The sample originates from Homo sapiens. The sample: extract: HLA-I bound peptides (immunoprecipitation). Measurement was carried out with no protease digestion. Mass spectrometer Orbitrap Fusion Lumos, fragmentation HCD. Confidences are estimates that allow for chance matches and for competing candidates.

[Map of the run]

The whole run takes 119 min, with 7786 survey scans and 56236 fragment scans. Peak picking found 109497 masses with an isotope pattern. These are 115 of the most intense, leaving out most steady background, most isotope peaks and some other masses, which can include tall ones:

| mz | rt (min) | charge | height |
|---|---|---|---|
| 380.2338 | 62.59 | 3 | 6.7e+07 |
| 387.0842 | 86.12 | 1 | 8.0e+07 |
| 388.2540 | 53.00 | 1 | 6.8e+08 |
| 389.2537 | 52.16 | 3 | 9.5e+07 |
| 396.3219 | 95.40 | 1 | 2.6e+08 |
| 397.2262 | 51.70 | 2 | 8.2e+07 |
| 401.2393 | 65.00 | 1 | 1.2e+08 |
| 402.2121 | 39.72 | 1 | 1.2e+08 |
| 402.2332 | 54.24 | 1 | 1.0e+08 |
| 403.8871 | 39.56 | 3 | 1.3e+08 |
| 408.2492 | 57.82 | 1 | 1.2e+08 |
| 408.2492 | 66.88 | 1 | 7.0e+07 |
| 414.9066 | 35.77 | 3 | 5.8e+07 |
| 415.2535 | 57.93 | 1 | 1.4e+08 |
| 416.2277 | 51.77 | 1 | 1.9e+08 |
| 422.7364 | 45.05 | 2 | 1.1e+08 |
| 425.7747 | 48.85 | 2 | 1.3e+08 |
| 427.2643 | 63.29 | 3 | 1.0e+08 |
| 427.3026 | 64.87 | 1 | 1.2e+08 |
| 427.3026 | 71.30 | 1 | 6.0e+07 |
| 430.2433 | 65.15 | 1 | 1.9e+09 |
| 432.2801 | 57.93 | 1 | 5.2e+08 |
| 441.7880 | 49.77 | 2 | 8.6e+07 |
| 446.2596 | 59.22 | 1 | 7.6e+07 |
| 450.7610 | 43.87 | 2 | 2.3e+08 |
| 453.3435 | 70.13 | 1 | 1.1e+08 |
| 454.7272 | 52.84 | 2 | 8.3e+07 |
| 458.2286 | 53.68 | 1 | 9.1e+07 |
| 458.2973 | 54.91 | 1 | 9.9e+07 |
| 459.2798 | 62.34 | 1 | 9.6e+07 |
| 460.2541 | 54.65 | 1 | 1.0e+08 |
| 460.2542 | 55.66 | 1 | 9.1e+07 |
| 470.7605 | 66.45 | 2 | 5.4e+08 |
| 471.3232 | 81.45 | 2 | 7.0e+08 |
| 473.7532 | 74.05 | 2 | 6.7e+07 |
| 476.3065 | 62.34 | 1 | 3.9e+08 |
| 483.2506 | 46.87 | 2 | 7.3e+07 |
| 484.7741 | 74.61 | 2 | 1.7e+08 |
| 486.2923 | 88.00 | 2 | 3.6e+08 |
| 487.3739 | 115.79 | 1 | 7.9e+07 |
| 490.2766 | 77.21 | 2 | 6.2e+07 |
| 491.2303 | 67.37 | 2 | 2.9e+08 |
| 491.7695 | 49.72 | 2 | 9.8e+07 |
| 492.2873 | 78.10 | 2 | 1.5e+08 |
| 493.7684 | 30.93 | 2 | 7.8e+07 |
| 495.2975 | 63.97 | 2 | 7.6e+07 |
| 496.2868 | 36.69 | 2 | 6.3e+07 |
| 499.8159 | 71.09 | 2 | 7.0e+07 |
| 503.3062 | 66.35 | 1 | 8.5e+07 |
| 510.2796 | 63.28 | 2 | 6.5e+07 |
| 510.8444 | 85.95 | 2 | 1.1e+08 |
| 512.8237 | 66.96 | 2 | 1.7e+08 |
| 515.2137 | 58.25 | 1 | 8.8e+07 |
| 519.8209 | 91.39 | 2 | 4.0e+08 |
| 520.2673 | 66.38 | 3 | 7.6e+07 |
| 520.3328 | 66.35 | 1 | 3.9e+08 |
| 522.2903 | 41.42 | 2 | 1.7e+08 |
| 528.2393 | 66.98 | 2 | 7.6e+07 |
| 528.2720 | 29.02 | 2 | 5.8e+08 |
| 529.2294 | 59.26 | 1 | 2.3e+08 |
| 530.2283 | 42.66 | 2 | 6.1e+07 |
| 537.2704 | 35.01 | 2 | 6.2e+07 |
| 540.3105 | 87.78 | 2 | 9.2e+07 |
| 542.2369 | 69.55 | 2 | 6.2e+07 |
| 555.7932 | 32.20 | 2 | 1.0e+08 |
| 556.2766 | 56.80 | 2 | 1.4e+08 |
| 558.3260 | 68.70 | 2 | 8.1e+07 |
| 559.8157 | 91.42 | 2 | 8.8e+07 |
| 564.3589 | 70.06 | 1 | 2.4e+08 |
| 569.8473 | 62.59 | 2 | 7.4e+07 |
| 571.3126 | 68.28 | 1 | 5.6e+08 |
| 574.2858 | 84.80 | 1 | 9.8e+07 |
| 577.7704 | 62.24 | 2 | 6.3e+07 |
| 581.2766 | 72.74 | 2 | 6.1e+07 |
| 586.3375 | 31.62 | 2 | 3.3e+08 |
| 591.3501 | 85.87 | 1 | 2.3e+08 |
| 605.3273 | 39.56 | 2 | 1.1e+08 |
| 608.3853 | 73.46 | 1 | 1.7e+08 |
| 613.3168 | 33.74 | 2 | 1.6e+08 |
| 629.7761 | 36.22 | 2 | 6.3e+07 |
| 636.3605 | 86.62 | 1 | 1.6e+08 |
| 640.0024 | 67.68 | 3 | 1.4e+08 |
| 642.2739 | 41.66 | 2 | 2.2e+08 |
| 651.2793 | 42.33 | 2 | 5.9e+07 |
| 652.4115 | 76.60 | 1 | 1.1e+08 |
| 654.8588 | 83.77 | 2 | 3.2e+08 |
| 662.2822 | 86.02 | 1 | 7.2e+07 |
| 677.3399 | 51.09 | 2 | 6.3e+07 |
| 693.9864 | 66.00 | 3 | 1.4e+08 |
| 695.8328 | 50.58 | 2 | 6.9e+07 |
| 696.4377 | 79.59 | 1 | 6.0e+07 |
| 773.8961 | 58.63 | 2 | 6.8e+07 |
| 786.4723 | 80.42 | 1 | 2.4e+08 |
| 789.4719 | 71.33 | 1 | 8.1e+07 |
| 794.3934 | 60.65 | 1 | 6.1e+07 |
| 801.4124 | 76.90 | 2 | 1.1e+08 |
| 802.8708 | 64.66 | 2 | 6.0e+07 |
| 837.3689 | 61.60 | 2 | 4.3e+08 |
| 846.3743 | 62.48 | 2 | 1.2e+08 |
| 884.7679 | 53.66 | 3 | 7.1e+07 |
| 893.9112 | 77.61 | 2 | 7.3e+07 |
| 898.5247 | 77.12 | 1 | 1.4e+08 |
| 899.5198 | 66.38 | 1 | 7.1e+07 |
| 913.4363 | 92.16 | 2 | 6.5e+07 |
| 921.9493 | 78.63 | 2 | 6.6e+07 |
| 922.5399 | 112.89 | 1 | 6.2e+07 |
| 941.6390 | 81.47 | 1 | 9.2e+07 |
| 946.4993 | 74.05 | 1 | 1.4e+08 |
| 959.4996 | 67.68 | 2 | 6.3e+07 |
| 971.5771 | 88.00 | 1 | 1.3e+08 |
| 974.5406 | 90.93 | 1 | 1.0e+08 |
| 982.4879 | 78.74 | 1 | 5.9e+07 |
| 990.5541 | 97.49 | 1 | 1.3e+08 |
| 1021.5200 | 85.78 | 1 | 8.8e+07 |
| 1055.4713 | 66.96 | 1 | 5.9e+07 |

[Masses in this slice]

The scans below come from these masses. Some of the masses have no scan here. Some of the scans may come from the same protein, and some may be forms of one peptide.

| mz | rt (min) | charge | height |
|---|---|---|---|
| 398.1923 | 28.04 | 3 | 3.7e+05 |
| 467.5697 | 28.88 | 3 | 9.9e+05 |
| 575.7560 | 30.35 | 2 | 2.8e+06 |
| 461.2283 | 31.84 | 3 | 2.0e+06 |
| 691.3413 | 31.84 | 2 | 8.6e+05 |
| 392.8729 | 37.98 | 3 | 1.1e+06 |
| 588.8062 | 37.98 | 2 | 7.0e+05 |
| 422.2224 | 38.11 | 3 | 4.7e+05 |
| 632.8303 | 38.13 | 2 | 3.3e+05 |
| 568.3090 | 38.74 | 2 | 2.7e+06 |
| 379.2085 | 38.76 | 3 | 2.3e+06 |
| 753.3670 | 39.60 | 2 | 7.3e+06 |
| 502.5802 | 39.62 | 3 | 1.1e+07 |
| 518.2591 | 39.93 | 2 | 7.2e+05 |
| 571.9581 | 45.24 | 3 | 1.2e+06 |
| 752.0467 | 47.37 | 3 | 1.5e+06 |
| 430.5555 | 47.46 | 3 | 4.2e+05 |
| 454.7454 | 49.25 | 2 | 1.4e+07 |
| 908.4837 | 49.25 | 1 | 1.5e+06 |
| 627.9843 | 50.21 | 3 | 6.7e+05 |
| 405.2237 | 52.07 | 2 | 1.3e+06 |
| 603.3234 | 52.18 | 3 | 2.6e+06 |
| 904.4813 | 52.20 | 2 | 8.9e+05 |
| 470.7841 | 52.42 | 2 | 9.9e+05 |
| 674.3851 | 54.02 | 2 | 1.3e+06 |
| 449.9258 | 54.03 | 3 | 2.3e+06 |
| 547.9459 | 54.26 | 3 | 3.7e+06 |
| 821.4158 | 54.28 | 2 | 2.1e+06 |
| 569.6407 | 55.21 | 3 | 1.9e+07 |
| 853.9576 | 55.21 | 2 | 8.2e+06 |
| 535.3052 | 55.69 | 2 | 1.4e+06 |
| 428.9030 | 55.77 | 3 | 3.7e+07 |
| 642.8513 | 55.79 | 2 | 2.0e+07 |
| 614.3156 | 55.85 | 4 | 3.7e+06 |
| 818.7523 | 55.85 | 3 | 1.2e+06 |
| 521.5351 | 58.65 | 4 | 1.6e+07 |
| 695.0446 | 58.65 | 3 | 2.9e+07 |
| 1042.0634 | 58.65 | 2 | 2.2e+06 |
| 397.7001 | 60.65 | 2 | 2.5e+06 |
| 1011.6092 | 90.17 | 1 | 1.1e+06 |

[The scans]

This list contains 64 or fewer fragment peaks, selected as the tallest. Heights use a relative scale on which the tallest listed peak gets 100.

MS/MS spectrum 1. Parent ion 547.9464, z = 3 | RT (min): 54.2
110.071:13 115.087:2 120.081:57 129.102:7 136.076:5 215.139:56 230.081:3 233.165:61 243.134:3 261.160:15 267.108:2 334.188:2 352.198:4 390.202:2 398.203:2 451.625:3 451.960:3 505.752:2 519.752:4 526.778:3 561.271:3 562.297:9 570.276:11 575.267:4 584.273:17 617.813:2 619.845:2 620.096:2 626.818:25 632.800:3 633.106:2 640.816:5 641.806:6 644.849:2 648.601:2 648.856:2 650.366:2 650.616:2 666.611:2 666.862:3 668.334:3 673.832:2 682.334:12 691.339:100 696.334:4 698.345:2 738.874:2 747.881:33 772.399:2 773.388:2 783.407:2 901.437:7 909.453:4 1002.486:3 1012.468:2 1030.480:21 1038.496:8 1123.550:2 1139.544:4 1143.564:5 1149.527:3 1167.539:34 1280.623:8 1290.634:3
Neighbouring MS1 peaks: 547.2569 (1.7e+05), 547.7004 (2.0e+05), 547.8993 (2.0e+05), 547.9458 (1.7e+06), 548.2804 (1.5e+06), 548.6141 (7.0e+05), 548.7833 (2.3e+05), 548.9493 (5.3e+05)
Matched peaks: 215.139 y2 +PV; 352.198 y3 +H; 696.334 y6 +SQE; 398.203 y7++ +V; 526.778 y9++ +TR; 562.297 y10++ +A; 626.818 y11++ +E; 747.881 y13++ +LE; 261.160 b2 +FL; 390.202 b3 +E; 1290.634 b11; 334.188 y3-H2O; 617.813 y11-H2O++; 682.334 y12-H2O++; 738.874 y13-H2O++; 233.165 a2; 243.134 int. LE; 267.108 int. EH; 110.071 imm H; 120.081 imm F
Top candidate: FLEEATRVSQEHPV - 0.98
From: Carbamoyl-phosphate synthase [ammonia], mitochondrial (CPS1, P31327)

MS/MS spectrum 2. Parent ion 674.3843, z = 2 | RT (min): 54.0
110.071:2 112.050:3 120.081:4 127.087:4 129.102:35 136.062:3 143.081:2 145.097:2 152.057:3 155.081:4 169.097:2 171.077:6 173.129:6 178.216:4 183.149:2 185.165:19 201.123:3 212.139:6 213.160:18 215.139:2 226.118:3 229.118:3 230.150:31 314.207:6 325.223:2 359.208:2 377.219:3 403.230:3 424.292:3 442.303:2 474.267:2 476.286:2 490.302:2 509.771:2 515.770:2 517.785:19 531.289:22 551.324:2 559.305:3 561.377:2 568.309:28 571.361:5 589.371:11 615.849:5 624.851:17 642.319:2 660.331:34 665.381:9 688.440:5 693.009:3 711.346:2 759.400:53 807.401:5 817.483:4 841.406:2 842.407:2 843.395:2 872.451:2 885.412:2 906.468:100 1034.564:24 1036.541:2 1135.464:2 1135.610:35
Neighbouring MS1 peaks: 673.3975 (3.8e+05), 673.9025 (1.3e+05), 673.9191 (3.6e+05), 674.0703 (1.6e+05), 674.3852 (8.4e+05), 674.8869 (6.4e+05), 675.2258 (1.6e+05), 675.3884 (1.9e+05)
Matched peaks: 403.230 y3 +REV; 474.267 y4 +A; 531.289 y5 +G; 660.331 y6 +E; 759.400 y7 +V; 906.468 y8 +F; 1034.564 y9 +K; 517.785 y9++; 1135.610 y10 +T; 568.309 y10++; 624.851 y11++ +L; 213.160 b2 +VL; 314.207 b3 +T; 442.303 b4 +K; 589.371 b5 +F; 688.440 b6 +V; 817.483 b7 +E; 551.324 b10++ +GAR; 615.849 b11++ +E; 229.118 y2-H2O; 642.319 y6-H2O; 559.305 y10-H2O++; 424.292 b4-H2O; 571.361 b5-H2O; 185.165 a2; 561.377 a5; 665.381 prec-H2O++; 212.139 int. TK-H2O; 215.139 int. LT; 230.150 int. TK; 359.208 int. TKF-H2O; 377.219 int. TKF; 476.286 int. TKFV; 490.302 int. LTKF; 120.081 imm F
Top candidate: VLTKFVEGAREV - 0.99
From: Carbamoyl-phosphate synthase [ammonia], mitochondrial (CPS1, P31327)

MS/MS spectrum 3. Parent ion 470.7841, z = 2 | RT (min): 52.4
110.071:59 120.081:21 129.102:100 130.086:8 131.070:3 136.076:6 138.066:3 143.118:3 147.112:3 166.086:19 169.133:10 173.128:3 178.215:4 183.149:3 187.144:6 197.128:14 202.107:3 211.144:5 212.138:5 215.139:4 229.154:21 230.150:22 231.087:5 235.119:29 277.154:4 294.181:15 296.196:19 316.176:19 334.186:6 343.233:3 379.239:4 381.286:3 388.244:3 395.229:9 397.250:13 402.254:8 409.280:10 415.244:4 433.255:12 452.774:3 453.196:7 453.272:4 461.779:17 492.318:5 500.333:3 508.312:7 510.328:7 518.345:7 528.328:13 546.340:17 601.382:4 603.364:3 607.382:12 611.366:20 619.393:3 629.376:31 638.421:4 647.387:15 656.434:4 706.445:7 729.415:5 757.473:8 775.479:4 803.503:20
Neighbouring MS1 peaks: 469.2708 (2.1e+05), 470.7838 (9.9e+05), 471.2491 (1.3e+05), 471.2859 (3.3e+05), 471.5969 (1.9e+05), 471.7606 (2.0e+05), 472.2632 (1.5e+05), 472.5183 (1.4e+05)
Matched peaks: 166.086 y1 +F; 294.181 y2 +K; 395.229 y3 +T; 508.312 y4 +L; 607.382 y5 +V; 706.445 y6 +V; 803.503 y7 +P; 402.254 y7++; 235.119 b2 +HP; 334.186 b3 +V; 433.255 b4 +V; 546.340 b5 +L; 647.387 b6 +T; 775.479 b7 +K; 388.244 b7++; 277.154 y2-NH3; 316.176 b3-H2O; 415.244 b4-H2O; 528.328 b5-H2O; 629.376 b6-H2O; 757.473 b7-H2O; 379.239 b7-H2O++; 518.345 a5; 619.393 a6; 461.779 prec-H2O++; 169.133 int. PV-CO; 187.144 int. LT-CO; 197.128 int. PV; 212.138 int. TK-H2O; 215.139 int. LT; 230.150 int. TK; 296.196 int. PVV; 343.233 int. LTK; 409.280 int. PVVL; 510.328 int. PVVLT; 638.421 int. PVVLTK; 110.071 imm H; 120.081 imm F
Top candidate: HPVVLTKF - 0.99
From: Carbamoyl-phosphate synthase [ammonia], mitochondrial (CPS1, P31327)

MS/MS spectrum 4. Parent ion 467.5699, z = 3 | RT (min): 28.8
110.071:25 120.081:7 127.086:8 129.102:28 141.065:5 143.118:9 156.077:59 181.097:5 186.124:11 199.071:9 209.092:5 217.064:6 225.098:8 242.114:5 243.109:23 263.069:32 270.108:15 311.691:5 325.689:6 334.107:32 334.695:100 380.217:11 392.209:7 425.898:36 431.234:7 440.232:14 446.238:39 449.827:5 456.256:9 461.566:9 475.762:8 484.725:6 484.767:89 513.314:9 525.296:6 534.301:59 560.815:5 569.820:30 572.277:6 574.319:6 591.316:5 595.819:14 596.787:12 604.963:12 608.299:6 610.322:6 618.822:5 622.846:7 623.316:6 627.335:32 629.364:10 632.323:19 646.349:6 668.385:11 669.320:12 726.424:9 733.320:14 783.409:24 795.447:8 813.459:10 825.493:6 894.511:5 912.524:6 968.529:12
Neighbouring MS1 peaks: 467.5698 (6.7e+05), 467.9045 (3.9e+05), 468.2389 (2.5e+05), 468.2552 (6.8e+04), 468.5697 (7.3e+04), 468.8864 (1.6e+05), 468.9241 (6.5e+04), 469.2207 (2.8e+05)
Matched peaks: 156.077 y1 +H; 243.109 y2 +S; 668.385 y6; 334.695 y6++; 783.409 y7 +D; 392.209 y7++; 456.256 y8++ +K; 968.529 y9 +G; 484.767 y9++; 534.301 y10++ +V; 569.820 y11++ +A; 380.217 y11+++; 627.335 y12++ +D; 263.069 b2 +M(ox)D; 334.107 b3 +A; 733.320 b7; 623.316 b12++; 225.098 y2-H2O; 325.689 y6-H2O++; 475.762 y9-H2O++; 525.296 y10-H2O++; 560.815 y11-H2O++; 618.822 y12-NH3++; 199.071 b2-CH4SO; 270.108 b3-CH4SO; 669.320 b7-CH4SO; 446.238 prec-CH4SO+++; 461.566 prec-H2O+++; 186.124 int. GK; 110.071 imm H
Top candidate: M(ox)DAVGKDGRVISH - 0.99
From: Carbamoyl-phosphate synthase [ammonia], mitochondrial (CPS1, P31327)

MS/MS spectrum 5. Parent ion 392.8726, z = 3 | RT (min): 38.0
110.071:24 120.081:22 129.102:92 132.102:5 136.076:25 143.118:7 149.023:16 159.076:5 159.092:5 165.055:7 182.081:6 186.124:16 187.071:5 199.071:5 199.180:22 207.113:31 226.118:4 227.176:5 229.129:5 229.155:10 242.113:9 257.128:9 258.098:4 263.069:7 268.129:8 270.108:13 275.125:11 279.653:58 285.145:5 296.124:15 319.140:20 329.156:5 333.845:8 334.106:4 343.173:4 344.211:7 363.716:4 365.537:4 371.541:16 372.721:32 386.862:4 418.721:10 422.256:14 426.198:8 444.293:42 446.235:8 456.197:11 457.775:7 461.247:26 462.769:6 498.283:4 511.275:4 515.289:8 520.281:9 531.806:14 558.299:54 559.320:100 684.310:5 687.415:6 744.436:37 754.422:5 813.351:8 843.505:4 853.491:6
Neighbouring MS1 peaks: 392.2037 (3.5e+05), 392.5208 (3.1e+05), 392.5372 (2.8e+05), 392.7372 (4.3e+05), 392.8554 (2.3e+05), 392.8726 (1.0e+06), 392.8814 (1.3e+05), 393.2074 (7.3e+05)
Relative to scan 4, the neutral mass is about 224.09 Da lighter. Shared peaks include that scan's b2 and b3. Shifted by that mass, divided by the ion's charge: scan 4's y6 to 444.293 (y4 here), y7 to 559.320 (y5 here), y8++ to 344.211 (y6++ here), y9 to 744.436 (y7 here), y9++ to 372.721 (y7++ here).
Matched peaks: 132.102 y1 +I; 444.293 y4 +GRV; 559.320 y5 +D; 687.415 y6 +K; 344.211 y6++; 744.436 y7 +G; 372.721 y7++; 843.505 y8 +V; 422.256 y8++; 457.775 y9++ +A; 515.289 y10++ +D; 263.069 b2 +M(ox)D; 334.106 b3 +A; 363.716 y7-H2O++; 199.071 b2-CH4SO; 270.108 b3-CH4SO; 426.198 b5-CH4SO; 371.541 prec-CH4SO+++; 329.156 int. DGR
Top candidate: M(ox)DAVGKDGRVI - 0.99
From: Carbamoyl-phosphate synthase [ammonia], mitochondrial (CPS1, P31327)

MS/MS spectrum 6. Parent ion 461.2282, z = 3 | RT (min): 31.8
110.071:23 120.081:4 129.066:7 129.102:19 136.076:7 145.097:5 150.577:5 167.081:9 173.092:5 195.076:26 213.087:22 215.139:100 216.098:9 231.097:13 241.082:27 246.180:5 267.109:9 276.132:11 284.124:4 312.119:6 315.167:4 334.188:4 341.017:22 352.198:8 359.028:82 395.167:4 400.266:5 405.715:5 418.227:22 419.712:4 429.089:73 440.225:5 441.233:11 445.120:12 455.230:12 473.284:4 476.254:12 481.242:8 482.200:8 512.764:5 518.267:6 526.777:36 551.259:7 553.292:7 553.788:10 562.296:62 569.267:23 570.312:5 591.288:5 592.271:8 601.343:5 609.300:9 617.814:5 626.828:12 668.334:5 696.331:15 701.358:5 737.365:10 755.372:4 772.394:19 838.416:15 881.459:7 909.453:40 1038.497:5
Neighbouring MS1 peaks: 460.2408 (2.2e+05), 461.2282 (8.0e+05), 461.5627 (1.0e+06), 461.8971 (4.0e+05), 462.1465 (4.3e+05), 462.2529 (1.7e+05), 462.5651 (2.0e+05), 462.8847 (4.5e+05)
Relative to scan 1, the neutral mass is about 260.15 Da lighter. The peaks in common include that scan's y2, y3, y6, y9++ and y10++.
Matched peaks: 215.139 y2 +PV; 352.198 y3 +H; 481.242 y4 +E; 609.300 y5 +Q; 696.331 y6 +S; 476.254 y8++ +RV; 526.777 y9++ +T; 562.296 y10++ +A; 334.188 y3-H2O; 591.288 y5-H2O; 592.271 y5-NH3; 518.267 y9-NH3++; 553.292 y10-H2O++; 553.788 y10-NH3++; 617.814 y11-H2O++; 241.082 b2-H2O; 312.119 b3-H2O; 569.267 b5-H2O; 668.334 b6-H2O; 755.372 b7-H2O; 231.097 a2; 145.097 int. AT-CO; 173.092 int. AT; 216.098 int. SQ; 267.109 int. EH; 315.167 int. VSQ; 395.167 int. QEH; 482.200 int. SQEH; 110.071 imm H
Top candidate: EEATRVSQEHPV - 0.99
From: Carbamoyl-phosphate synthase [ammonia], mitochondrial (CPS1, P31327)

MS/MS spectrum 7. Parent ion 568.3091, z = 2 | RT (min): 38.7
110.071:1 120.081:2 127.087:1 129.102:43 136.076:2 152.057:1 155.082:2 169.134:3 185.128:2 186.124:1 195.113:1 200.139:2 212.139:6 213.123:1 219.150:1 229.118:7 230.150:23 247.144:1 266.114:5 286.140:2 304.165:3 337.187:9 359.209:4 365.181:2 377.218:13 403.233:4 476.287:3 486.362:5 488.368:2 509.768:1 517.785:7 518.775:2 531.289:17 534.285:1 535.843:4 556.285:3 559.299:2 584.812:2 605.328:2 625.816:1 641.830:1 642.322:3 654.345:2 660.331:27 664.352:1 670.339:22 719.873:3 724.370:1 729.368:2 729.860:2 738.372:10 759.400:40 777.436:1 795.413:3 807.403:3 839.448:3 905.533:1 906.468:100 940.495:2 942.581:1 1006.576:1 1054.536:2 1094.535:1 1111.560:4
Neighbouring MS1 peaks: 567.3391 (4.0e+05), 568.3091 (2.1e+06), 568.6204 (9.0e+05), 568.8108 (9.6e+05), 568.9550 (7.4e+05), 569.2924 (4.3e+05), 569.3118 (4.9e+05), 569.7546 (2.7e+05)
Against scan 2, the neutral mass is about 212.15 Da lighter. The peaks in common include that scan's y3, y5, y6, y7, y8 and y9++. Moved by the same mass, divided by the ion's charge: that scan's b4 to 230.150 (b2 here), b5 to 377.218 (b3 here), b6 to 476.287 (b4 here), b7 to 605.328 (b5 here), b11++ to 509.768 (b9++ here).
Matched peaks: 403.233 y3 +REV; 531.289 y5 +GA; 660.331 y6 +E; 759.400 y7 +V; 906.468 y8 +F; 517.785 y9++ +K; 230.150 b2 +TK; 377.218 b3 +F; 476.287 b4 +V; 605.328 b5 +E; 509.768 b9++; 229.118 y2-H2O; 642.322 y6-H2O; 212.139 b2-H2O; 213.123 b2-NH3; 359.209 b3-H2O; 559.299 prec-H2O++; 219.150 int. FV-CO; 247.144 int. FV; 286.140 int. VEG; 120.081 imm F
Top candidate: TKFVEGAREV - 0.99
From: Carbamoyl-phosphate synthase [ammonia], mitochondrial (CPS1, P31327)

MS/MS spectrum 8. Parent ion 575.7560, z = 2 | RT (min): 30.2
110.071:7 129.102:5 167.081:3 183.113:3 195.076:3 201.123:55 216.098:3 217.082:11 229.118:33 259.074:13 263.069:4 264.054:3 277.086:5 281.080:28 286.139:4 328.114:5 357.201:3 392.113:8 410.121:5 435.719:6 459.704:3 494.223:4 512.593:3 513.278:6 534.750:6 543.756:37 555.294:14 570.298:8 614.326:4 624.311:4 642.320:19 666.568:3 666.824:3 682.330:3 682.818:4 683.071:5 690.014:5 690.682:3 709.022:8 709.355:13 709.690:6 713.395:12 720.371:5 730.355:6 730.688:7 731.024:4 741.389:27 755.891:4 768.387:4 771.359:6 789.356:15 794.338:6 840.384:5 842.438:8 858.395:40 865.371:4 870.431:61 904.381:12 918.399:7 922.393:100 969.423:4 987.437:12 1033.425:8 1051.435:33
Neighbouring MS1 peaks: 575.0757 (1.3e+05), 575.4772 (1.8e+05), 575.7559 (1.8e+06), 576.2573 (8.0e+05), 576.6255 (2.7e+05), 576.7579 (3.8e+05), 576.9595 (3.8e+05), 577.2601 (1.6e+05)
Matched peaks: 281.080 y2 +M(ox)D; 410.121 y3 +E; 794.338 y6 +REV; 865.371 y7 +A; 922.393 y8 +G; 1051.435 y9 +E; 229.118 b2 +VE; 286.139 b3 +G; 513.278 b5 +AR; 642.320 b6 +E; 741.389 b7 +V; 870.431 b8 +E; 435.719 b8++; 217.082 y2-CH4SO; 263.069 y2-H2O; 392.113 y3-H2O; 858.395 y8-CH4SO; 904.381 y8-H2O; 987.437 y9-CH4SO; 1033.425 y9-H2O; 624.311 b6-H2O; 201.123 a2; 614.326 a6; 713.395 a7; 842.438 a8; 543.756 prec-CH4SO++; 259.074 int. EM(ox)-H2O; 277.086 int. EM(ox)
Top candidate: VEGAREVEM(ox)D - 0.99
From: Carbamoyl-phosphate synthase [ammonia], mitochondrial (CPS1, P31327)

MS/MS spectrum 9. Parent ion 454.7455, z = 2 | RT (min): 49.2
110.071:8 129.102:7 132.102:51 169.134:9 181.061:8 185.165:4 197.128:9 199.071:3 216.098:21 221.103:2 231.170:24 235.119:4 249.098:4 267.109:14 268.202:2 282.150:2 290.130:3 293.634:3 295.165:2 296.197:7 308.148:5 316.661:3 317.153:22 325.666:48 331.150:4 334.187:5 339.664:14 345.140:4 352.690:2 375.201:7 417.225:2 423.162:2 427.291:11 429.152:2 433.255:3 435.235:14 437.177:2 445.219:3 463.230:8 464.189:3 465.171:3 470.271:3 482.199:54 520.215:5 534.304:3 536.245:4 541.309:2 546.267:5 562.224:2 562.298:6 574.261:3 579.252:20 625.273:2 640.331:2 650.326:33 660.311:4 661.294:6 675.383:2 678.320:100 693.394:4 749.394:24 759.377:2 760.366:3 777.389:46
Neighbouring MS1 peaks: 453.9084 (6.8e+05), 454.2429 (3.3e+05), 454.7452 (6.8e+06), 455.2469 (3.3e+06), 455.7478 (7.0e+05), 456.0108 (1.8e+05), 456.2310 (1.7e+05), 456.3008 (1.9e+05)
Matched peaks: 132.102 y1 +L; 231.170 y2 +V; 427.291 y4 +PV; 693.394 y6 +EH; 216.098 b2 +SQ; 345.140 b3 +E; 482.199 b4 +H; 579.252 b5 +P; 290.130 b5++; 678.320 b6 +V; 339.664 b6++; 777.389 b7 +V; 675.383 y6-H2O; 199.071 b2-NH3; 464.189 b4-H2O; 465.171 b4-NH3; 562.224 b5-NH3; 660.311 b6-H2O; 661.294 b6-NH3; 331.150 b6-NH3++; 759.377 b7-H2O; 760.366 b7-NH3; 650.326 a6; 749.394 a7; 169.134 int. PV-CO; 197.128 int. PV; 235.119 int. HP; 249.098 int. EH-H2O; 267.109 int. EH; 296.197 int. PVV; 334.187 int. HPV; 433.255 int. HPVV; 463.230 int. EHPV; 110.071 imm H
Top candidate: SQEHPVVL - 0.99
From: Carbamoyl-phosphate synthase [ammonia], mitochondrial (CPS1, P31327)

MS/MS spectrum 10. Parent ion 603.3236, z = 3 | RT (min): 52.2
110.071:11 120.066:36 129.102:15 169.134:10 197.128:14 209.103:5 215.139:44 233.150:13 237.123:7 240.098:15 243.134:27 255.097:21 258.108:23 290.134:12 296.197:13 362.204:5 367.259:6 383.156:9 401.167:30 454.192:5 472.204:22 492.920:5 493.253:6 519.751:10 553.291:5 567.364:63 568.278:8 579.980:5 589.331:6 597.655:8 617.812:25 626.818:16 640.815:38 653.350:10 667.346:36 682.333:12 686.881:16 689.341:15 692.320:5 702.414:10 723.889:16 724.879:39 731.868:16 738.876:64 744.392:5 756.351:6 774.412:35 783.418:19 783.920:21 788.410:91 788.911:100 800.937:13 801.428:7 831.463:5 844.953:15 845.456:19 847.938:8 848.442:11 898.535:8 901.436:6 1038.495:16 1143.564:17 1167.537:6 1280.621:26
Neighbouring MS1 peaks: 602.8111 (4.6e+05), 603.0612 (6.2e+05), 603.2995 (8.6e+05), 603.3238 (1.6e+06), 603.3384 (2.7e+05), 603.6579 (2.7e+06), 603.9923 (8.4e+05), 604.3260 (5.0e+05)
Matched peaks: 120.066 y1 +T; 233.150 y2 +L; 783.418 y14++; 847.938 y15++ +E; 243.134 b2 +LE; 1143.564 b10; 1280.621 b11 +H; 640.815 b11++; 689.341 b12++ +P; 738.876 b13++ +V; 788.410 b14++ +V; 844.953 b15++ +L; 774.412 y14-H2O++; 215.139 a2; 296.197 int. PVV; 110.071 imm H; 783.920 y14++ isotope; 788.911 b14++ isotope; 845.456 b15++ isotope; 848.442 y15++ isotope
Top candidate: LEEATRVSQEHPVVLT - 0.99
From: Carbamoyl-phosphate synthase [ammonia], mitochondrial (CPS1, P31327)

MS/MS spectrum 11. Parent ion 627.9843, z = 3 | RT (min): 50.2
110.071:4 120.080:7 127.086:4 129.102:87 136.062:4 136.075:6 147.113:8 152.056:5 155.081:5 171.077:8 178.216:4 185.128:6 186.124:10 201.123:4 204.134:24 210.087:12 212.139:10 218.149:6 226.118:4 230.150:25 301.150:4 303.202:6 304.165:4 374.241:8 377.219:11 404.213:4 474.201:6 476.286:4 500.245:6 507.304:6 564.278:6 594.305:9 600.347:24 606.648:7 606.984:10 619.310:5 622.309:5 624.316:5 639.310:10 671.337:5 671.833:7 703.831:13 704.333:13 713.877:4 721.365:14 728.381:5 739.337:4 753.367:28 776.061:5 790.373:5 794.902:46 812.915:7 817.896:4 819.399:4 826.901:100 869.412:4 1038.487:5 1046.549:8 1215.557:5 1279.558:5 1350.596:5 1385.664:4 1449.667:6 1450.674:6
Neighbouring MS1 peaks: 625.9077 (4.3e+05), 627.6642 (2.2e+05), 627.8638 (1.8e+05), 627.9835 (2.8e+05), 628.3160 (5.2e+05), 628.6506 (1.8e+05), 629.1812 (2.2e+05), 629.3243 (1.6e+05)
Compared with scan 7, this peptide measures about 746.33 Da heavier. Recurring here: that scan's b2, b3 and b4.
Matched peaks: 147.113 y1 +K; 204.134 y2 +G; 303.202 y3 +V; 374.241 y4 +A; 639.310 y12++; 703.831 y13++ +E; 753.367 y14++ +V; 826.901 y15++ +F; 594.305 y16+++ +K; 230.150 b2 +TK; 377.219 b3 +F; 476.286 b4 +V; 790.373 b14++; 129.102 y1-H2O; 186.124 y2-H2O; 671.833 y13-CH4SO++; 721.365 y14-CH4SO++; 794.902 y15-CH4SO++; 817.896 y15-H2O++; 212.139 b2-H2O; 606.648 prec-CH4SO+++; 622.309 prec-NH3+++; 120.080 imm F; 606.984 prec-CH4SO+++ isotope; 704.333 y13++ isotope
Top candidate: TKFVEGAREVEM(ox)DAVGK - 0.99
From: Carbamoyl-phosphate synthase [ammonia], mitochondrial (CPS1, P31327)

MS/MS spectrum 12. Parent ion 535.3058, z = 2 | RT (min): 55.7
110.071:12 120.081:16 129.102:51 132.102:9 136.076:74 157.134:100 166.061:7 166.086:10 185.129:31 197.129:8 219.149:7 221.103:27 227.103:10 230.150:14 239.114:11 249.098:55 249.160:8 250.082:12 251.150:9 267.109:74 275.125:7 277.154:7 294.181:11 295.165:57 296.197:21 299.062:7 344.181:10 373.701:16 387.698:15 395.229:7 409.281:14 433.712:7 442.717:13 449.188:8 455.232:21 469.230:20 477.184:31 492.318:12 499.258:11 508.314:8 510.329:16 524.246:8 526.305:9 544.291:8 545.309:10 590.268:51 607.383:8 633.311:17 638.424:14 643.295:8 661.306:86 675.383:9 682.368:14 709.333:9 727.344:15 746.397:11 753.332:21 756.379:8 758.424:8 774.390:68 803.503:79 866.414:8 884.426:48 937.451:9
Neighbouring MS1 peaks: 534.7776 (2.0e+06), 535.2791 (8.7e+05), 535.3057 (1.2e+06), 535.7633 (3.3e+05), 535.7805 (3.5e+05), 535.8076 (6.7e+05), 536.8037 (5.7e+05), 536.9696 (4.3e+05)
Compared with scan 3, this peptide measures about 129.04 Da heavier. Recurring here: scan 3's y1, y2, y3, y4, y5 and y7. Shifted by that mass: scan 3's b5 to 675.383 (b6 here).
Matched peaks: 166.086 y1 +F; 294.181 y2 +K; 395.229 y3 +T; 508.314 y4 +L; 607.383 y5 +V; 803.503 y7 +PV; 267.109 b2 +EH; 675.383 b6; 277.154 y2-NH3; 249.098 b2-H2O; 544.291 b5-H2O; 758.424 b7-H2O; 239.114 a2; 526.305 prec-H2O++; 296.197 int. PVV; 409.281 int. PVVL; 510.329 int. PVVLT; 638.424 int. PVVLTK; 110.071 imm H; 120.081 imm F
Top candidate: EHPVVLTKF - 0.99
From: Carbamoyl-phosphate synthase [ammonia], mitochondrial (CPS1, P31327)
Likely interfering peptide: ALSDHHIYL (2+, m/z 534.78): 132.102 y1; 185.129 b2; 295.165 y2; 524.246 b5; 545.309 y4; 661.306 b6; 682.368 y5; 774.390 b7; 884.426 y7; 937.451 b8

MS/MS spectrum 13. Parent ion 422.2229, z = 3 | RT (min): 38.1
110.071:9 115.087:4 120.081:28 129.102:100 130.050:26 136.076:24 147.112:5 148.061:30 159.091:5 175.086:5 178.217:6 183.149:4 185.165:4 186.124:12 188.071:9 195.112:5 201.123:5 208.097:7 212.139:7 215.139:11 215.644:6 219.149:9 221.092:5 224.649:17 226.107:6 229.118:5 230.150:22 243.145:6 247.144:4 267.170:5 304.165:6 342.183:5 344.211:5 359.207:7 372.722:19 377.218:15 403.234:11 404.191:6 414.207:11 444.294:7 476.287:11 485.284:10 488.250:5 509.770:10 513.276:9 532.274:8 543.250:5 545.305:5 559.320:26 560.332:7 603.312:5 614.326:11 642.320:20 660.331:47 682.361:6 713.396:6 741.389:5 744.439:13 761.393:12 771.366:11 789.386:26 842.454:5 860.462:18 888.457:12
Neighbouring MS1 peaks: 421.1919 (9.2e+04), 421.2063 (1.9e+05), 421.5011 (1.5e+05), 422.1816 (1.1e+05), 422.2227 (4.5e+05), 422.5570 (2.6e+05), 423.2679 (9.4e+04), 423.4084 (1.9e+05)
Against scan 7, this peptide measures about 129.04 Da heavier. Shared peaks include scan 7's b2, b3, b4 and b9++. Shifted by that mass: that scan's y3 to 532.274 (y4 here), y5 to 660.331 (y6 here).
Matched peaks: 148.061 y1 +E; 532.274 y4 +REV; 603.312 y5 +A; 660.331 y6 +G; 230.150 b2 +TK; 377.218 b3 +F; 476.287 b4 +V; 509.770 b9++; 130.050 y1-H2O; 229.118 y2-H2O; 642.320 y6-H2O; 771.366 y7-H2O; 212.139 b2-H2O; 359.207 b3-H2O; 414.207 int. EGAR; 120.081 imm F
Top candidate: TKFVEGAREVE - 0.99
From: Carbamoyl-phosphate synthase [ammonia], mitochondrial (CPS1, P31327)

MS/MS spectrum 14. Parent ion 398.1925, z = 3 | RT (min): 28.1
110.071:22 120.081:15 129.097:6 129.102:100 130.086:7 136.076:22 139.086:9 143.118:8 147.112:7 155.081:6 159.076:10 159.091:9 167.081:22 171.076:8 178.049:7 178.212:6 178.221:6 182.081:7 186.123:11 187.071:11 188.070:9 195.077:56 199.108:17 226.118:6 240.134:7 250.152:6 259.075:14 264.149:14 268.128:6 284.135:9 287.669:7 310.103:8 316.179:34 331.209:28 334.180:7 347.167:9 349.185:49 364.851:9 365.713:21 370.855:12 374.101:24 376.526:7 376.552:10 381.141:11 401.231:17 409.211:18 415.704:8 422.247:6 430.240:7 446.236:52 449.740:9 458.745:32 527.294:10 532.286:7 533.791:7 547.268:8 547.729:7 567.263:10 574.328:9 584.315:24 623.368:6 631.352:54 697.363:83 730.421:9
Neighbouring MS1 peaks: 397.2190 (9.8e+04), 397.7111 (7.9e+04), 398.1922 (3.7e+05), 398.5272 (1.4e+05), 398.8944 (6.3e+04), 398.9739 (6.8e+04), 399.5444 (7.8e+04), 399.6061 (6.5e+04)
Matched peaks: 331.209 y3 +GRV; 446.236 y4 +D; 574.328 y5 +K; 287.669 y5++; 631.352 y6 +G; 316.179 y6++; 730.421 y7 +V; 365.713 y7++; 401.231 y8++ +A; 458.745 y9++ +D; 449.740 y9-H2O++; 259.075 b2-H2O; 374.101 b3-H2O
Top candidate: EM(ox)DAVGKDGRV - 0.99
From: Carbamoyl-phosphate synthase [ammonia], mitochondrial (CPS1, P31327)

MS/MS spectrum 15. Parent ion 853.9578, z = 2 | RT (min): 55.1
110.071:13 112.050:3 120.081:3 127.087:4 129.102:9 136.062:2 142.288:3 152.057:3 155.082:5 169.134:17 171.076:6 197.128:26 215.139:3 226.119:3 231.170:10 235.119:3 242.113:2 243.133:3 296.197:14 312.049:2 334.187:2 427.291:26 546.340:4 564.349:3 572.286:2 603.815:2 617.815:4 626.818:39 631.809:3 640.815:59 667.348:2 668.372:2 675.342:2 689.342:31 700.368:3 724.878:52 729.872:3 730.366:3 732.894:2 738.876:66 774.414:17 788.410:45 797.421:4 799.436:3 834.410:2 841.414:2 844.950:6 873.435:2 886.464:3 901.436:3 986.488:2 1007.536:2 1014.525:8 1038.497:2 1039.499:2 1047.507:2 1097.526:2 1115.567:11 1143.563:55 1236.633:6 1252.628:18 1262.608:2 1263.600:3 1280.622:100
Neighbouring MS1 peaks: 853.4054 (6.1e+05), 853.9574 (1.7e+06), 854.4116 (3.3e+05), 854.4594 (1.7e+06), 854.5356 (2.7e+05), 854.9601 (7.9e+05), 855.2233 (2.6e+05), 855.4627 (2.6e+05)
Against scan 10, this peptide measures about 101.05 Da lighter. Recurring here: that scan's b2, b10, b11, b11++, b12++, b13++ and b14++. Moved by the same mass, divided by the ion's charge: scan 10's y14++ to 732.894 (y13++ here), y15++ to 797.421 (y14++ here).
Matched peaks: 231.170 y2 +VL; 427.291 y4 +PV; 564.349 y5 +H; 668.372 y12++; 732.894 y13++ +E; 797.421 y14++ +E; 243.133 b2 +LE; 700.368 b6; 799.436 b7 +V; 886.464 b8 +S; 1014.525 b9 +Q; 1143.563 b10 +E; 572.286 b10++; 1280.622 b11 +H; 640.815 b11++; 689.342 b12++ +P; 738.876 b13++ +V; 788.410 b14++ +V; 1262.608 b11-H2O; 1263.600 b11-NH3; 631.809 b11-H2O++; 729.872 b13-H2O++; 730.366 b13-NH3++; 215.139 a2; 1115.567 a10; 1252.628 a11; 844.950 prec-H2O++; 169.134 int. PV-CO; 197.128 int. PV; 235.119 int. HP; 296.197 int. PVV; 334.187 int. HPV; 110.071 imm H
Top candidate: LEEATRVSQEHPVVL - 0.99
From: Carbamoyl-phosphate synthase [ammonia], mitochondrial (CPS1, P31327)

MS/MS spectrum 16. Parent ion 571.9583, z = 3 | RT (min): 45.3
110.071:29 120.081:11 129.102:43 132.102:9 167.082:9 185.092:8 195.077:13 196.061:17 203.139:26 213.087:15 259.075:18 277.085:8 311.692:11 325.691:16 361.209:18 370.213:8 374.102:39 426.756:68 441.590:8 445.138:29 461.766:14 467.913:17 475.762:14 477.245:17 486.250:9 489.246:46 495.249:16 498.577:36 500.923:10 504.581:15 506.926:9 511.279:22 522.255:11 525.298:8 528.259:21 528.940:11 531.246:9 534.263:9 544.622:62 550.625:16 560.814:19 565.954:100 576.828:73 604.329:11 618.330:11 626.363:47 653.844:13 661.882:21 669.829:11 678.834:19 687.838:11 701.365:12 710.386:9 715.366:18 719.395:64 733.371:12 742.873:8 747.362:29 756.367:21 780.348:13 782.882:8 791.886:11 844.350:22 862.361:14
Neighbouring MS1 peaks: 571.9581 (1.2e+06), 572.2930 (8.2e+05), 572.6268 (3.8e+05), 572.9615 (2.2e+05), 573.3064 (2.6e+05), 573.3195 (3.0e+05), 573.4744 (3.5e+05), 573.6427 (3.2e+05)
Relative to scan 14, the neutral mass is about 521.30 Da heavier. Shifted by that mass, divided by the ion's charge: that scan's y6++ to 576.828 (y11++ here), y7++ to 626.363 (y12++ here), y8++ to 661.882 (y13++ here), y9++ to 719.395 (y14++ here).
Matched peaks: 132.102 y1 +I; 203.139 y2 +A; 426.756 y8++; 576.828 y11++ +GKD; 626.363 y12++ +V; 661.882 y13++ +A; 441.590 y13+++; 719.395 y14++ +D; 528.940 y15+++ +M(ox); 277.085 b2 +EM(ox); 862.361 b8; 687.838 b13++; 756.367 b14++ +H; 791.886 b15++ +A; 710.386 y14-H2O++; 213.087 b2-CH4SO; 259.075 b2-H2O; 374.102 b3-H2O; 445.138 b4-H2O; 844.350 b8-H2O; 678.834 b13-H2O++; 747.362 b14-H2O++; 782.882 b15-H2O++; 550.625 prec-CH4SO+++; 565.954 prec-H2O+++; 110.071 imm H
Top candidate: EM(ox)DAVGKDGRVISHAI - 0.99
From: Carbamoyl-phosphate synthase [ammonia], mitochondrial (CPS1, P31327)

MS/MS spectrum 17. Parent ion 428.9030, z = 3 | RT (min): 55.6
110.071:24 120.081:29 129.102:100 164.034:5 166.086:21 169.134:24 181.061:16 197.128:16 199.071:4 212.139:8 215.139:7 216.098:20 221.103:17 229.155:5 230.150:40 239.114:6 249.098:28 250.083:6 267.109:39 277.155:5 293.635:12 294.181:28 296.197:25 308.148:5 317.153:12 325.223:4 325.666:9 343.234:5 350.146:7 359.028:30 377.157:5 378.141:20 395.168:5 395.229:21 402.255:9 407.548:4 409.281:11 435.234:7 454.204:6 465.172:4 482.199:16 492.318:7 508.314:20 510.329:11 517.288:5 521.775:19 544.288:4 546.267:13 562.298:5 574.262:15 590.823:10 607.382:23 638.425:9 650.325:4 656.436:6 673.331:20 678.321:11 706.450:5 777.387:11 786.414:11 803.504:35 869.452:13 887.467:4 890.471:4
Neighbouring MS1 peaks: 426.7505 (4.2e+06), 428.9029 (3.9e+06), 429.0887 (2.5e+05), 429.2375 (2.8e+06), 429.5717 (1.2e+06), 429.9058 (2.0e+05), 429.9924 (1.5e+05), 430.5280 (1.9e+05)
Relative to scan 12, the neutral mass is about 215.09 Da heavier. The peaks in common include scan 12's y1, y2, y3, y4, y5 and y7. Moved by the same mass: scan 12's b2 to 482.199 (b4 here), b6 to 890.471 (b8 here).
Matched peaks: 166.086 y1 +F; 294.181 y2 +K; 395.229 y3 +T; 508.314 y4 +L; 607.382 y5 +V; 706.450 y6 +V; 803.504 y7 +P; 402.255 y7++; 216.098 b2 +SQ; 482.199 b4 +EH; 678.321 b6 +PV; 777.387 b7 +V; 890.471 b8 +L; 277.155 y2-NH3; 590.823 y10-NH3++; 199.071 b2-NH3; 465.172 b4-NH3; 454.204 a4; 650.325 a6; 296.197 int. PVV; 325.223 int. LTK-H2O; 343.234 int. LTK; 377.157 int. QEH-H2O; 395.168 int. QEH; 409.281 int. PVVL; 510.329 int. PVVLT; 638.425 int. PVVLTK; 110.071 imm H; 120.081 imm F
Top candidate: SQEHPVVLTKF - 0.99
From: Carbamoyl-phosphate synthase [ammonia], mitochondrial (CPS1, P31327)

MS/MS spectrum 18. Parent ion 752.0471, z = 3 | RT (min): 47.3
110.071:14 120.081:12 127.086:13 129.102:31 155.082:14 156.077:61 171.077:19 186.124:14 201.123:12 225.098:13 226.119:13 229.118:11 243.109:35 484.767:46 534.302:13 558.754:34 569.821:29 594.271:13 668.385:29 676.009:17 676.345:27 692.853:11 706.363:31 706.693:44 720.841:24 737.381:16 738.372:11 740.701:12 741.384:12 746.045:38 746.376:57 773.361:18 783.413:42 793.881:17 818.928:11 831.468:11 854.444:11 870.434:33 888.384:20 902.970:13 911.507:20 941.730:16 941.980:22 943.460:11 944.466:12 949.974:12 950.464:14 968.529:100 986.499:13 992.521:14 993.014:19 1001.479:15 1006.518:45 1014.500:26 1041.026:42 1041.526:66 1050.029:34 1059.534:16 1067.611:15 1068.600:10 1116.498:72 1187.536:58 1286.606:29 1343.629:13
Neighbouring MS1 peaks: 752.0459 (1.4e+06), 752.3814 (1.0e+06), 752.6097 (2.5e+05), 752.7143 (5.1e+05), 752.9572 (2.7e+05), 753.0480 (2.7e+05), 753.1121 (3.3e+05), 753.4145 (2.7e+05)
Relative to scan 4, this peptide measures about 853.43 Da heavier. The peaks in common include scan 4's y1, y2, y6, y7, y9, y9++, y10++ and y11++. Shifted by that mass, divided by the ion's charge: that scan's b2 to 1116.498 (b10 here), b3 to 1187.536 (b11 here), b12++ to 1050.029 (b20++ here).
Matched peaks: 156.077 y1 +H; 243.109 y2 +S; 668.385 y6; 783.413 y7 +D; 911.507 y8 +K; 968.529 y9 +G; 484.767 y9++; 534.302 y10++ +V; 569.821 y11++ +A; 692.853 y13++ +MD; 676.009 y19+++; 229.118 b2 +VE; 741.384 b7; 870.434 b8 +E; 1001.479 b9 +M; 1116.498 b10 +D; 558.754 b10++; 1187.536 b11 +A; 594.271 b11++; 1286.606 b12 +V; 1343.629 b13 +G; 793.881 b15++ +KD; 949.974 b18++ +GRV; 1006.518 b19++ +I; 1050.029 b20++ +S; 225.098 y2-H2O; 1041.026 b20-H2O++; 1041.526 b20-NH3++; 201.123 a2; 746.045 prec-H2O+++; 746.376 prec-NH3+++; 186.124 int. GK; 110.071 imm H; 676.345 y19+++ isotope
Top candidate: VEGAREVEMDAVGKDGRVISH - 0.99
From: Carbamoyl-phosphate synthase [ammonia], mitochondrial (CPS1, P31327)

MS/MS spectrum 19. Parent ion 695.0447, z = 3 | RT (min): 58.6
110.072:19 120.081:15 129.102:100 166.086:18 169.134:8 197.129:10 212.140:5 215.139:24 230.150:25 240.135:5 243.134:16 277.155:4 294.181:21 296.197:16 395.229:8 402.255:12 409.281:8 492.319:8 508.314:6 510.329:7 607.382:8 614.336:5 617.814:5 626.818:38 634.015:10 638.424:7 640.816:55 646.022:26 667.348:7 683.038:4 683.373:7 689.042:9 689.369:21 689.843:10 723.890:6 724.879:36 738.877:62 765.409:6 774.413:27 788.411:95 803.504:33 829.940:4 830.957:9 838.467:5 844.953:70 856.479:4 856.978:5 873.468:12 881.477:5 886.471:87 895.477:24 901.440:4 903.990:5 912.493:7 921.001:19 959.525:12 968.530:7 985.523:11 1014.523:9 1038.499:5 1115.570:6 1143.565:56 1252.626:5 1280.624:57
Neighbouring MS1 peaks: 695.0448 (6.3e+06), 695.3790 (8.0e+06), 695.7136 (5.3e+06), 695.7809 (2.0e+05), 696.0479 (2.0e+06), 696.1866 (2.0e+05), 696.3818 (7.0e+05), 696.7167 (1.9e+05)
Compared with scan 10, this peptide measures about 275.16 Da heavier. Recurring here: scan 10's b2, b10, b11, b11++, b13++, b14++ and b15++. Shifted by that mass, divided by the ion's charge: scan 10's y1 to 395.229 (y3 here), y2 to 508.314 (y4 here), y14++ to 921.001 (y16++ here), y15++ to 985.523 (y17++ here).
Matched peaks: 166.086 y1 +F; 294.181 y2 +K; 395.229 y3 +T; 508.314 y4 +L; 607.382 y5 +V; 803.504 y7 +PV; 402.255 y7++; 856.479 y15++; 921.001 y16++ +E; 614.336 y16+++; 985.523 y17++ +E; 243.134 b2 +LE; 886.471 b8; 1014.523 b9 +Q; 1143.565 b10 +E; 1280.624 b11 +H; 640.816 b11++; 738.877 b13++ +PV; 788.411 b14++ +V; 844.953 b15++ +L; 895.477 b16++ +T; 959.525 b17++ +K; 277.155 y2-NH3; 912.493 y16-NH3++; 215.139 a2; 1115.570 a10; 1252.626 a11; 689.042 prec-H2O+++; 689.369 prec-NH3+++; 169.134 int. PV-CO; 197.129 int. PV; 212.140 int. TK-H2O; 230.150 int. TK; 296.197 int. PVV; 409.281 int. PVVL; 510.329 int. PVVLT; 638.424 int. PVVLTK; 110.072 imm H; 120.081 imm F; 856.978 y15++ isotope
Top candidate: LEEATRVSQEHPVVLTKF - 0.99
From: Carbamoyl-phosphate synthase [ammonia], mitochondrial (CPS1, P31327)

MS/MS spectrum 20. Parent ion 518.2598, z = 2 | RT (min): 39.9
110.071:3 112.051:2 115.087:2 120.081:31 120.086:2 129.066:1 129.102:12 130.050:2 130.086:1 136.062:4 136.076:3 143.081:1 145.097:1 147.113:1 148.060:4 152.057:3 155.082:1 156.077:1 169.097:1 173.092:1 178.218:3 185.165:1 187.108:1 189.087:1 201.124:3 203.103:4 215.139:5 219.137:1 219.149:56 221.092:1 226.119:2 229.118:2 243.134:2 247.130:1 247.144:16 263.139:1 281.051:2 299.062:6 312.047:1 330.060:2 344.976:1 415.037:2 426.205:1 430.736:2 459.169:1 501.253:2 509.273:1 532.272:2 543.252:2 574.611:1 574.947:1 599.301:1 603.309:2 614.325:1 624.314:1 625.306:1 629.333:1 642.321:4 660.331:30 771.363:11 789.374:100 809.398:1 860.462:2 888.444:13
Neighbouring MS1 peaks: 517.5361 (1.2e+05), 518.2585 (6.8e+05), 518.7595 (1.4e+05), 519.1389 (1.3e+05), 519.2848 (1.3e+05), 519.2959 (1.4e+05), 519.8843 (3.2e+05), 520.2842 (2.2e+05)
Relative to scan 13, this peptide measures about 229.14 Da lighter. The peaks in common include scan 13's y1, y4, y5 and y6. Moved by the same mass: that scan's b4 to 247.144 (b2 here).
Matched peaks: 148.060 y1 +E; 247.130 y2 +V; 532.272 y4 +RE; 603.309 y5 +A; 660.331 y6 +G; 247.144 b2 +FV; 130.050 y1-H2O; 229.118 y2-H2O; 642.321 y6-H2O; 771.363 y7-H2O; 219.149 a2; 129.066 int. GA; 120.081 imm F
Top candidate: FVEGAREVE - 0.99
From: Carbamoyl-phosphate synthase [ammonia], mitochondrial (CPS1, P31327)

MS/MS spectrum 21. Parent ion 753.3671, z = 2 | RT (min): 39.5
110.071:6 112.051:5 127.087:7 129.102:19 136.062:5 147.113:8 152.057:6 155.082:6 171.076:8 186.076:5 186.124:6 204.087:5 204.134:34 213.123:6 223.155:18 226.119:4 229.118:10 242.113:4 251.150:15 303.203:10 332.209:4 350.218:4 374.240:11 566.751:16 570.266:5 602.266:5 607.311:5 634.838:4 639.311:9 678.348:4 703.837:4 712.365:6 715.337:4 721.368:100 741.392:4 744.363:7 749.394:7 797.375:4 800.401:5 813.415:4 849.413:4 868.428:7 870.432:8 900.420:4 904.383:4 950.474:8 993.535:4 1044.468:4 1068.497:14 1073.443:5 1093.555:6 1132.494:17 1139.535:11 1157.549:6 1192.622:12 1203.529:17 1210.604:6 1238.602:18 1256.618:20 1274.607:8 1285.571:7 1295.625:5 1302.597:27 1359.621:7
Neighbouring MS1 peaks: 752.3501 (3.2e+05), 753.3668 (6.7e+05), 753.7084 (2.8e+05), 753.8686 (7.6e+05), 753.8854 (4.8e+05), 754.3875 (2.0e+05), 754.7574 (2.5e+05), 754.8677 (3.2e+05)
Compared with scan 8, this peptide measures about 355.22 Da heavier. The peaks in common include scan 8's b2, b7 and b8.
Matched peaks: 147.113 y1 +K; 204.134 y2 +G; 303.203 y3 +V; 374.240 y4 +A; 639.311 y12++; 703.837 y13++ +E; 229.118 b2 +VE; 741.392 b7; 870.432 b8 +E; 1132.494 b10 +M(ox)D; 566.751 b10++; 1203.529 b11 +A; 602.266 b11++; 1302.597 b12 +V; 1359.621 b13 +G; 129.102 y1-H2O; 186.124 y2-H2O; 607.311 y12-CH4SO++; 1068.497 b10-CH4SO; 1139.535 b11-CH4SO; 1238.602 b12-CH4SO; 1285.571 b12-NH3; 1295.625 b13-CH4SO; 1274.607 a12; 721.368 prec-CH4SO++; 744.363 prec-H2O++
Top candidate: VEGAREVEM(ox)DAVGK - 0.99
From: Carbamoyl-phosphate synthase [ammonia], mitochondrial (CPS1, P31327)

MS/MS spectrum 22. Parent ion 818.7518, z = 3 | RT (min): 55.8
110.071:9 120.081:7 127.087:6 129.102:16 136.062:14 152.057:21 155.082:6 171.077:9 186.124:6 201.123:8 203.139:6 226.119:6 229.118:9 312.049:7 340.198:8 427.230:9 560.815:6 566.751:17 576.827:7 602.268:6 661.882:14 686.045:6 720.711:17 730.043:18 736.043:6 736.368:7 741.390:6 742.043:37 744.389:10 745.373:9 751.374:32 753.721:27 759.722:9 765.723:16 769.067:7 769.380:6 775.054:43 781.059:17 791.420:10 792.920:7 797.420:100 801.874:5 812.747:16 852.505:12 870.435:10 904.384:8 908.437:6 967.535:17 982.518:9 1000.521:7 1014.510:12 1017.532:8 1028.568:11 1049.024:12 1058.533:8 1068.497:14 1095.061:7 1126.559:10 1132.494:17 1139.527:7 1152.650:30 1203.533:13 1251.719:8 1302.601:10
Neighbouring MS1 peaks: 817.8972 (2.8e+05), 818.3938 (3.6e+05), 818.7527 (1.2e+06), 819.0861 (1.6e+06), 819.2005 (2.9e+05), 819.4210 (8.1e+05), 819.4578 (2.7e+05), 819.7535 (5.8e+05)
Against scan 16, this peptide measures about 740.38 Da heavier. Recurring here: that scan's y2, y11++ and y13++. Shifted by that mass, divided by the ion's charge: scan 16's b14++ to 1126.559 (b21++ here).
Matched peaks: 203.139 y2 +AI; 340.198 y3 +H; 427.230 y4 +S; 852.505 y8; 967.535 y9 +D; 1152.650 y11 +GK; 576.827 y11++; 1251.719 y12 +V; 661.882 y13++ +A; 229.118 b2 +VE; 741.390 b7; 870.435 b8 +E; 1132.494 b10 +M(ox)D; 566.751 b10++; 1203.533 b11 +A; 602.268 b11++; 1302.601 b12 +V; 801.874 b15++ +GKD; 908.437 b17++ +GR; 1014.510 b19++ +VI; 1126.559 b21++ +SH; 1068.497 b10-CH4SO; 1139.527 b11-CH4SO; 1049.024 b20-H2O++; 201.123 a2; 797.420 prec-CH4SO+++; 812.747 prec-H2O+++; 110.071 imm H
Top candidate: VEGAREVEM(ox)DAVGKDGRVISHAI - 0.99
From: Carbamoyl-phosphate synthase [ammonia], mitochondrial (CPS1, P31327)

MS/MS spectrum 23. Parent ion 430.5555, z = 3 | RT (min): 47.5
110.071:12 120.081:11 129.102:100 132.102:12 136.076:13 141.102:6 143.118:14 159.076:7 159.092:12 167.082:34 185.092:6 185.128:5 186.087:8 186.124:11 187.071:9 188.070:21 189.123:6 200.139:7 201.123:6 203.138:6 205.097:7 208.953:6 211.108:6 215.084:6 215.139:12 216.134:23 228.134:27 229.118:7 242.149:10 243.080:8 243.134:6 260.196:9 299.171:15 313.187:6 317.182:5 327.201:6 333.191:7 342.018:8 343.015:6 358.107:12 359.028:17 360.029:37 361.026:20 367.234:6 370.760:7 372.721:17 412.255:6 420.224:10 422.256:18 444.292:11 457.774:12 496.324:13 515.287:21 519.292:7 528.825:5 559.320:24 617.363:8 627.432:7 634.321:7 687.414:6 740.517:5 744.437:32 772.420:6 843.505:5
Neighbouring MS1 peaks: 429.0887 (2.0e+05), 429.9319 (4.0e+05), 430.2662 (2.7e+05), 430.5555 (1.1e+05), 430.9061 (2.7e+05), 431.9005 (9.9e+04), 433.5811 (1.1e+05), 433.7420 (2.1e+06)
Compared with scan 5, the neutral mass is about 113.05 Da heavier. The peaks in common include that scan's y5, y6, y7, y7++, y8, y8++, y9++ and y10++.
Matched peaks: 132.102 y1 +I; 444.292 y4 +GRV; 559.320 y5 +D; 687.414 y6 +K; 744.437 y7 +G; 372.721 y7++; 843.505 y8 +V; 422.256 y8++; 457.774 y9++ +A; 515.287 y10++ +D; 243.080 b2-H2O; 358.107 b3-H2O; 228.134 int. AVG
Top candidate: EMDAVGKDGRVI - 0.99
From: Carbamoyl-phosphate synthase [ammonia], mitochondrial (CPS1, P31327)

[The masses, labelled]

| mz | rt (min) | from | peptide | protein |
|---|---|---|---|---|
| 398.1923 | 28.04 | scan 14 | EM(ox)DAVGKDGRV | CPS1 |
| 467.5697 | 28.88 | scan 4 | M(ox)DAVGKDGRVISH | CPS1 |
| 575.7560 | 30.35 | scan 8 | VEGAREVEM(ox)D | CPS1 |
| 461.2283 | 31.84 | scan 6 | EEATRVSQEHPV | CPS1 |
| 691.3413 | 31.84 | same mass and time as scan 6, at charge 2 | EEATRVSQEHPV | CPS1 |
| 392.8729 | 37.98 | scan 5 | M(ox)DAVGKDGRVI | CPS1 |
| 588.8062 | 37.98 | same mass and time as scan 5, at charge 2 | M(ox)DAVGKDGRVI | CPS1 |
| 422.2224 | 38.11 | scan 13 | TKFVEGAREVE | CPS1 |
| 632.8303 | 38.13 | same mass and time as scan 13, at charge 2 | TKFVEGAREVE | CPS1 |
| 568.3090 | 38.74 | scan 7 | TKFVEGAREV | CPS1 |
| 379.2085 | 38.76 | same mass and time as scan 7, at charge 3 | TKFVEGAREV | CPS1 |
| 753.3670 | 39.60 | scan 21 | VEGAREVEM(ox)DAVGK | CPS1 |
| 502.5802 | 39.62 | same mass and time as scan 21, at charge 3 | VEGAREVEM(ox)DAVGK | CPS1 |
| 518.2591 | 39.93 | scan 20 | FVEGAREVE | CPS1 |
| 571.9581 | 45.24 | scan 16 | EM(ox)DAVGKDGRVISHAI | CPS1 |
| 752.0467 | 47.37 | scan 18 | VEGAREVEMDAVGKDGRVISH | CPS1 |
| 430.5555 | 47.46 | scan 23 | EMDAVGKDGRVI | CPS1 |
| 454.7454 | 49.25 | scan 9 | SQEHPVVL | CPS1 |
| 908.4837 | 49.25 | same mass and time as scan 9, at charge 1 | SQEHPVVL | CPS1 |
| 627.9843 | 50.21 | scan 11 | TKFVEGAREVEM(ox)DAVGK | CPS1 |
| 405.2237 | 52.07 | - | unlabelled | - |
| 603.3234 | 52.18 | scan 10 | LEEATRVSQEHPVVLT | CPS1 |
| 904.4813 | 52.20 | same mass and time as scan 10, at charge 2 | LEEATRVSQEHPVVLT | CPS1 |
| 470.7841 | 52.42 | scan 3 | HPVVLTKF | CPS1 |
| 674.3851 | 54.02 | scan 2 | VLTKFVEGAREV | CPS1 |
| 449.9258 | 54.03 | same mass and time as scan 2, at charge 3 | VLTKFVEGAREV | CPS1 |
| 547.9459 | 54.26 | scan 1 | FLEEATRVSQEHPV | CPS1 |
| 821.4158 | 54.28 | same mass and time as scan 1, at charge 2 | FLEEATRVSQEHPV | CPS1 |
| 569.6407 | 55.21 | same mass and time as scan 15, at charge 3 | LEEATRVSQEHPVVL | CPS1 |
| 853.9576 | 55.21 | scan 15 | LEEATRVSQEHPVVL | CPS1 |
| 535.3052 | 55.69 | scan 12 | EHPVVLTKF | CPS1 |
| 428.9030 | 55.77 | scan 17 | SQEHPVVLTKF | CPS1 |
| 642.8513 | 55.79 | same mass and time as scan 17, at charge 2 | SQEHPVVLTKF | CPS1 |
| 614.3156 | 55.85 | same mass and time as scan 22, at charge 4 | VEGAREVEM(ox)DAVGKDGRVISHAI | CPS1 |
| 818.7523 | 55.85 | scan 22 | VEGAREVEM(ox)DAVGKDGRVISHAI | CPS1 |
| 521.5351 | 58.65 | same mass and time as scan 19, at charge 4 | LEEATRVSQEHPVVLTKF | CPS1 |
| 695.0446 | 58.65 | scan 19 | LEEATRVSQEHPVVLTKF | CPS1 |
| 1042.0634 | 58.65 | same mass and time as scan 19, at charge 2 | LEEATRVSQEHPVVLTKF | CPS1 |
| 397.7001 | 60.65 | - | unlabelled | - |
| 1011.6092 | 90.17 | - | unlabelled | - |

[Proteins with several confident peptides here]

- Scans 1, 2, 3, 4, 5, 6, 7, 8, 9, 10, 11, 12, 13, 14, 15, 16, 17, 18, 19, 20, 21, 22 and 23: 23 peptides of Carbamoyl-phosphate synthase [ammonia], mitochondrial (CPS1, P31327). These scans cover residues 1151-1192 of its 1500 residues.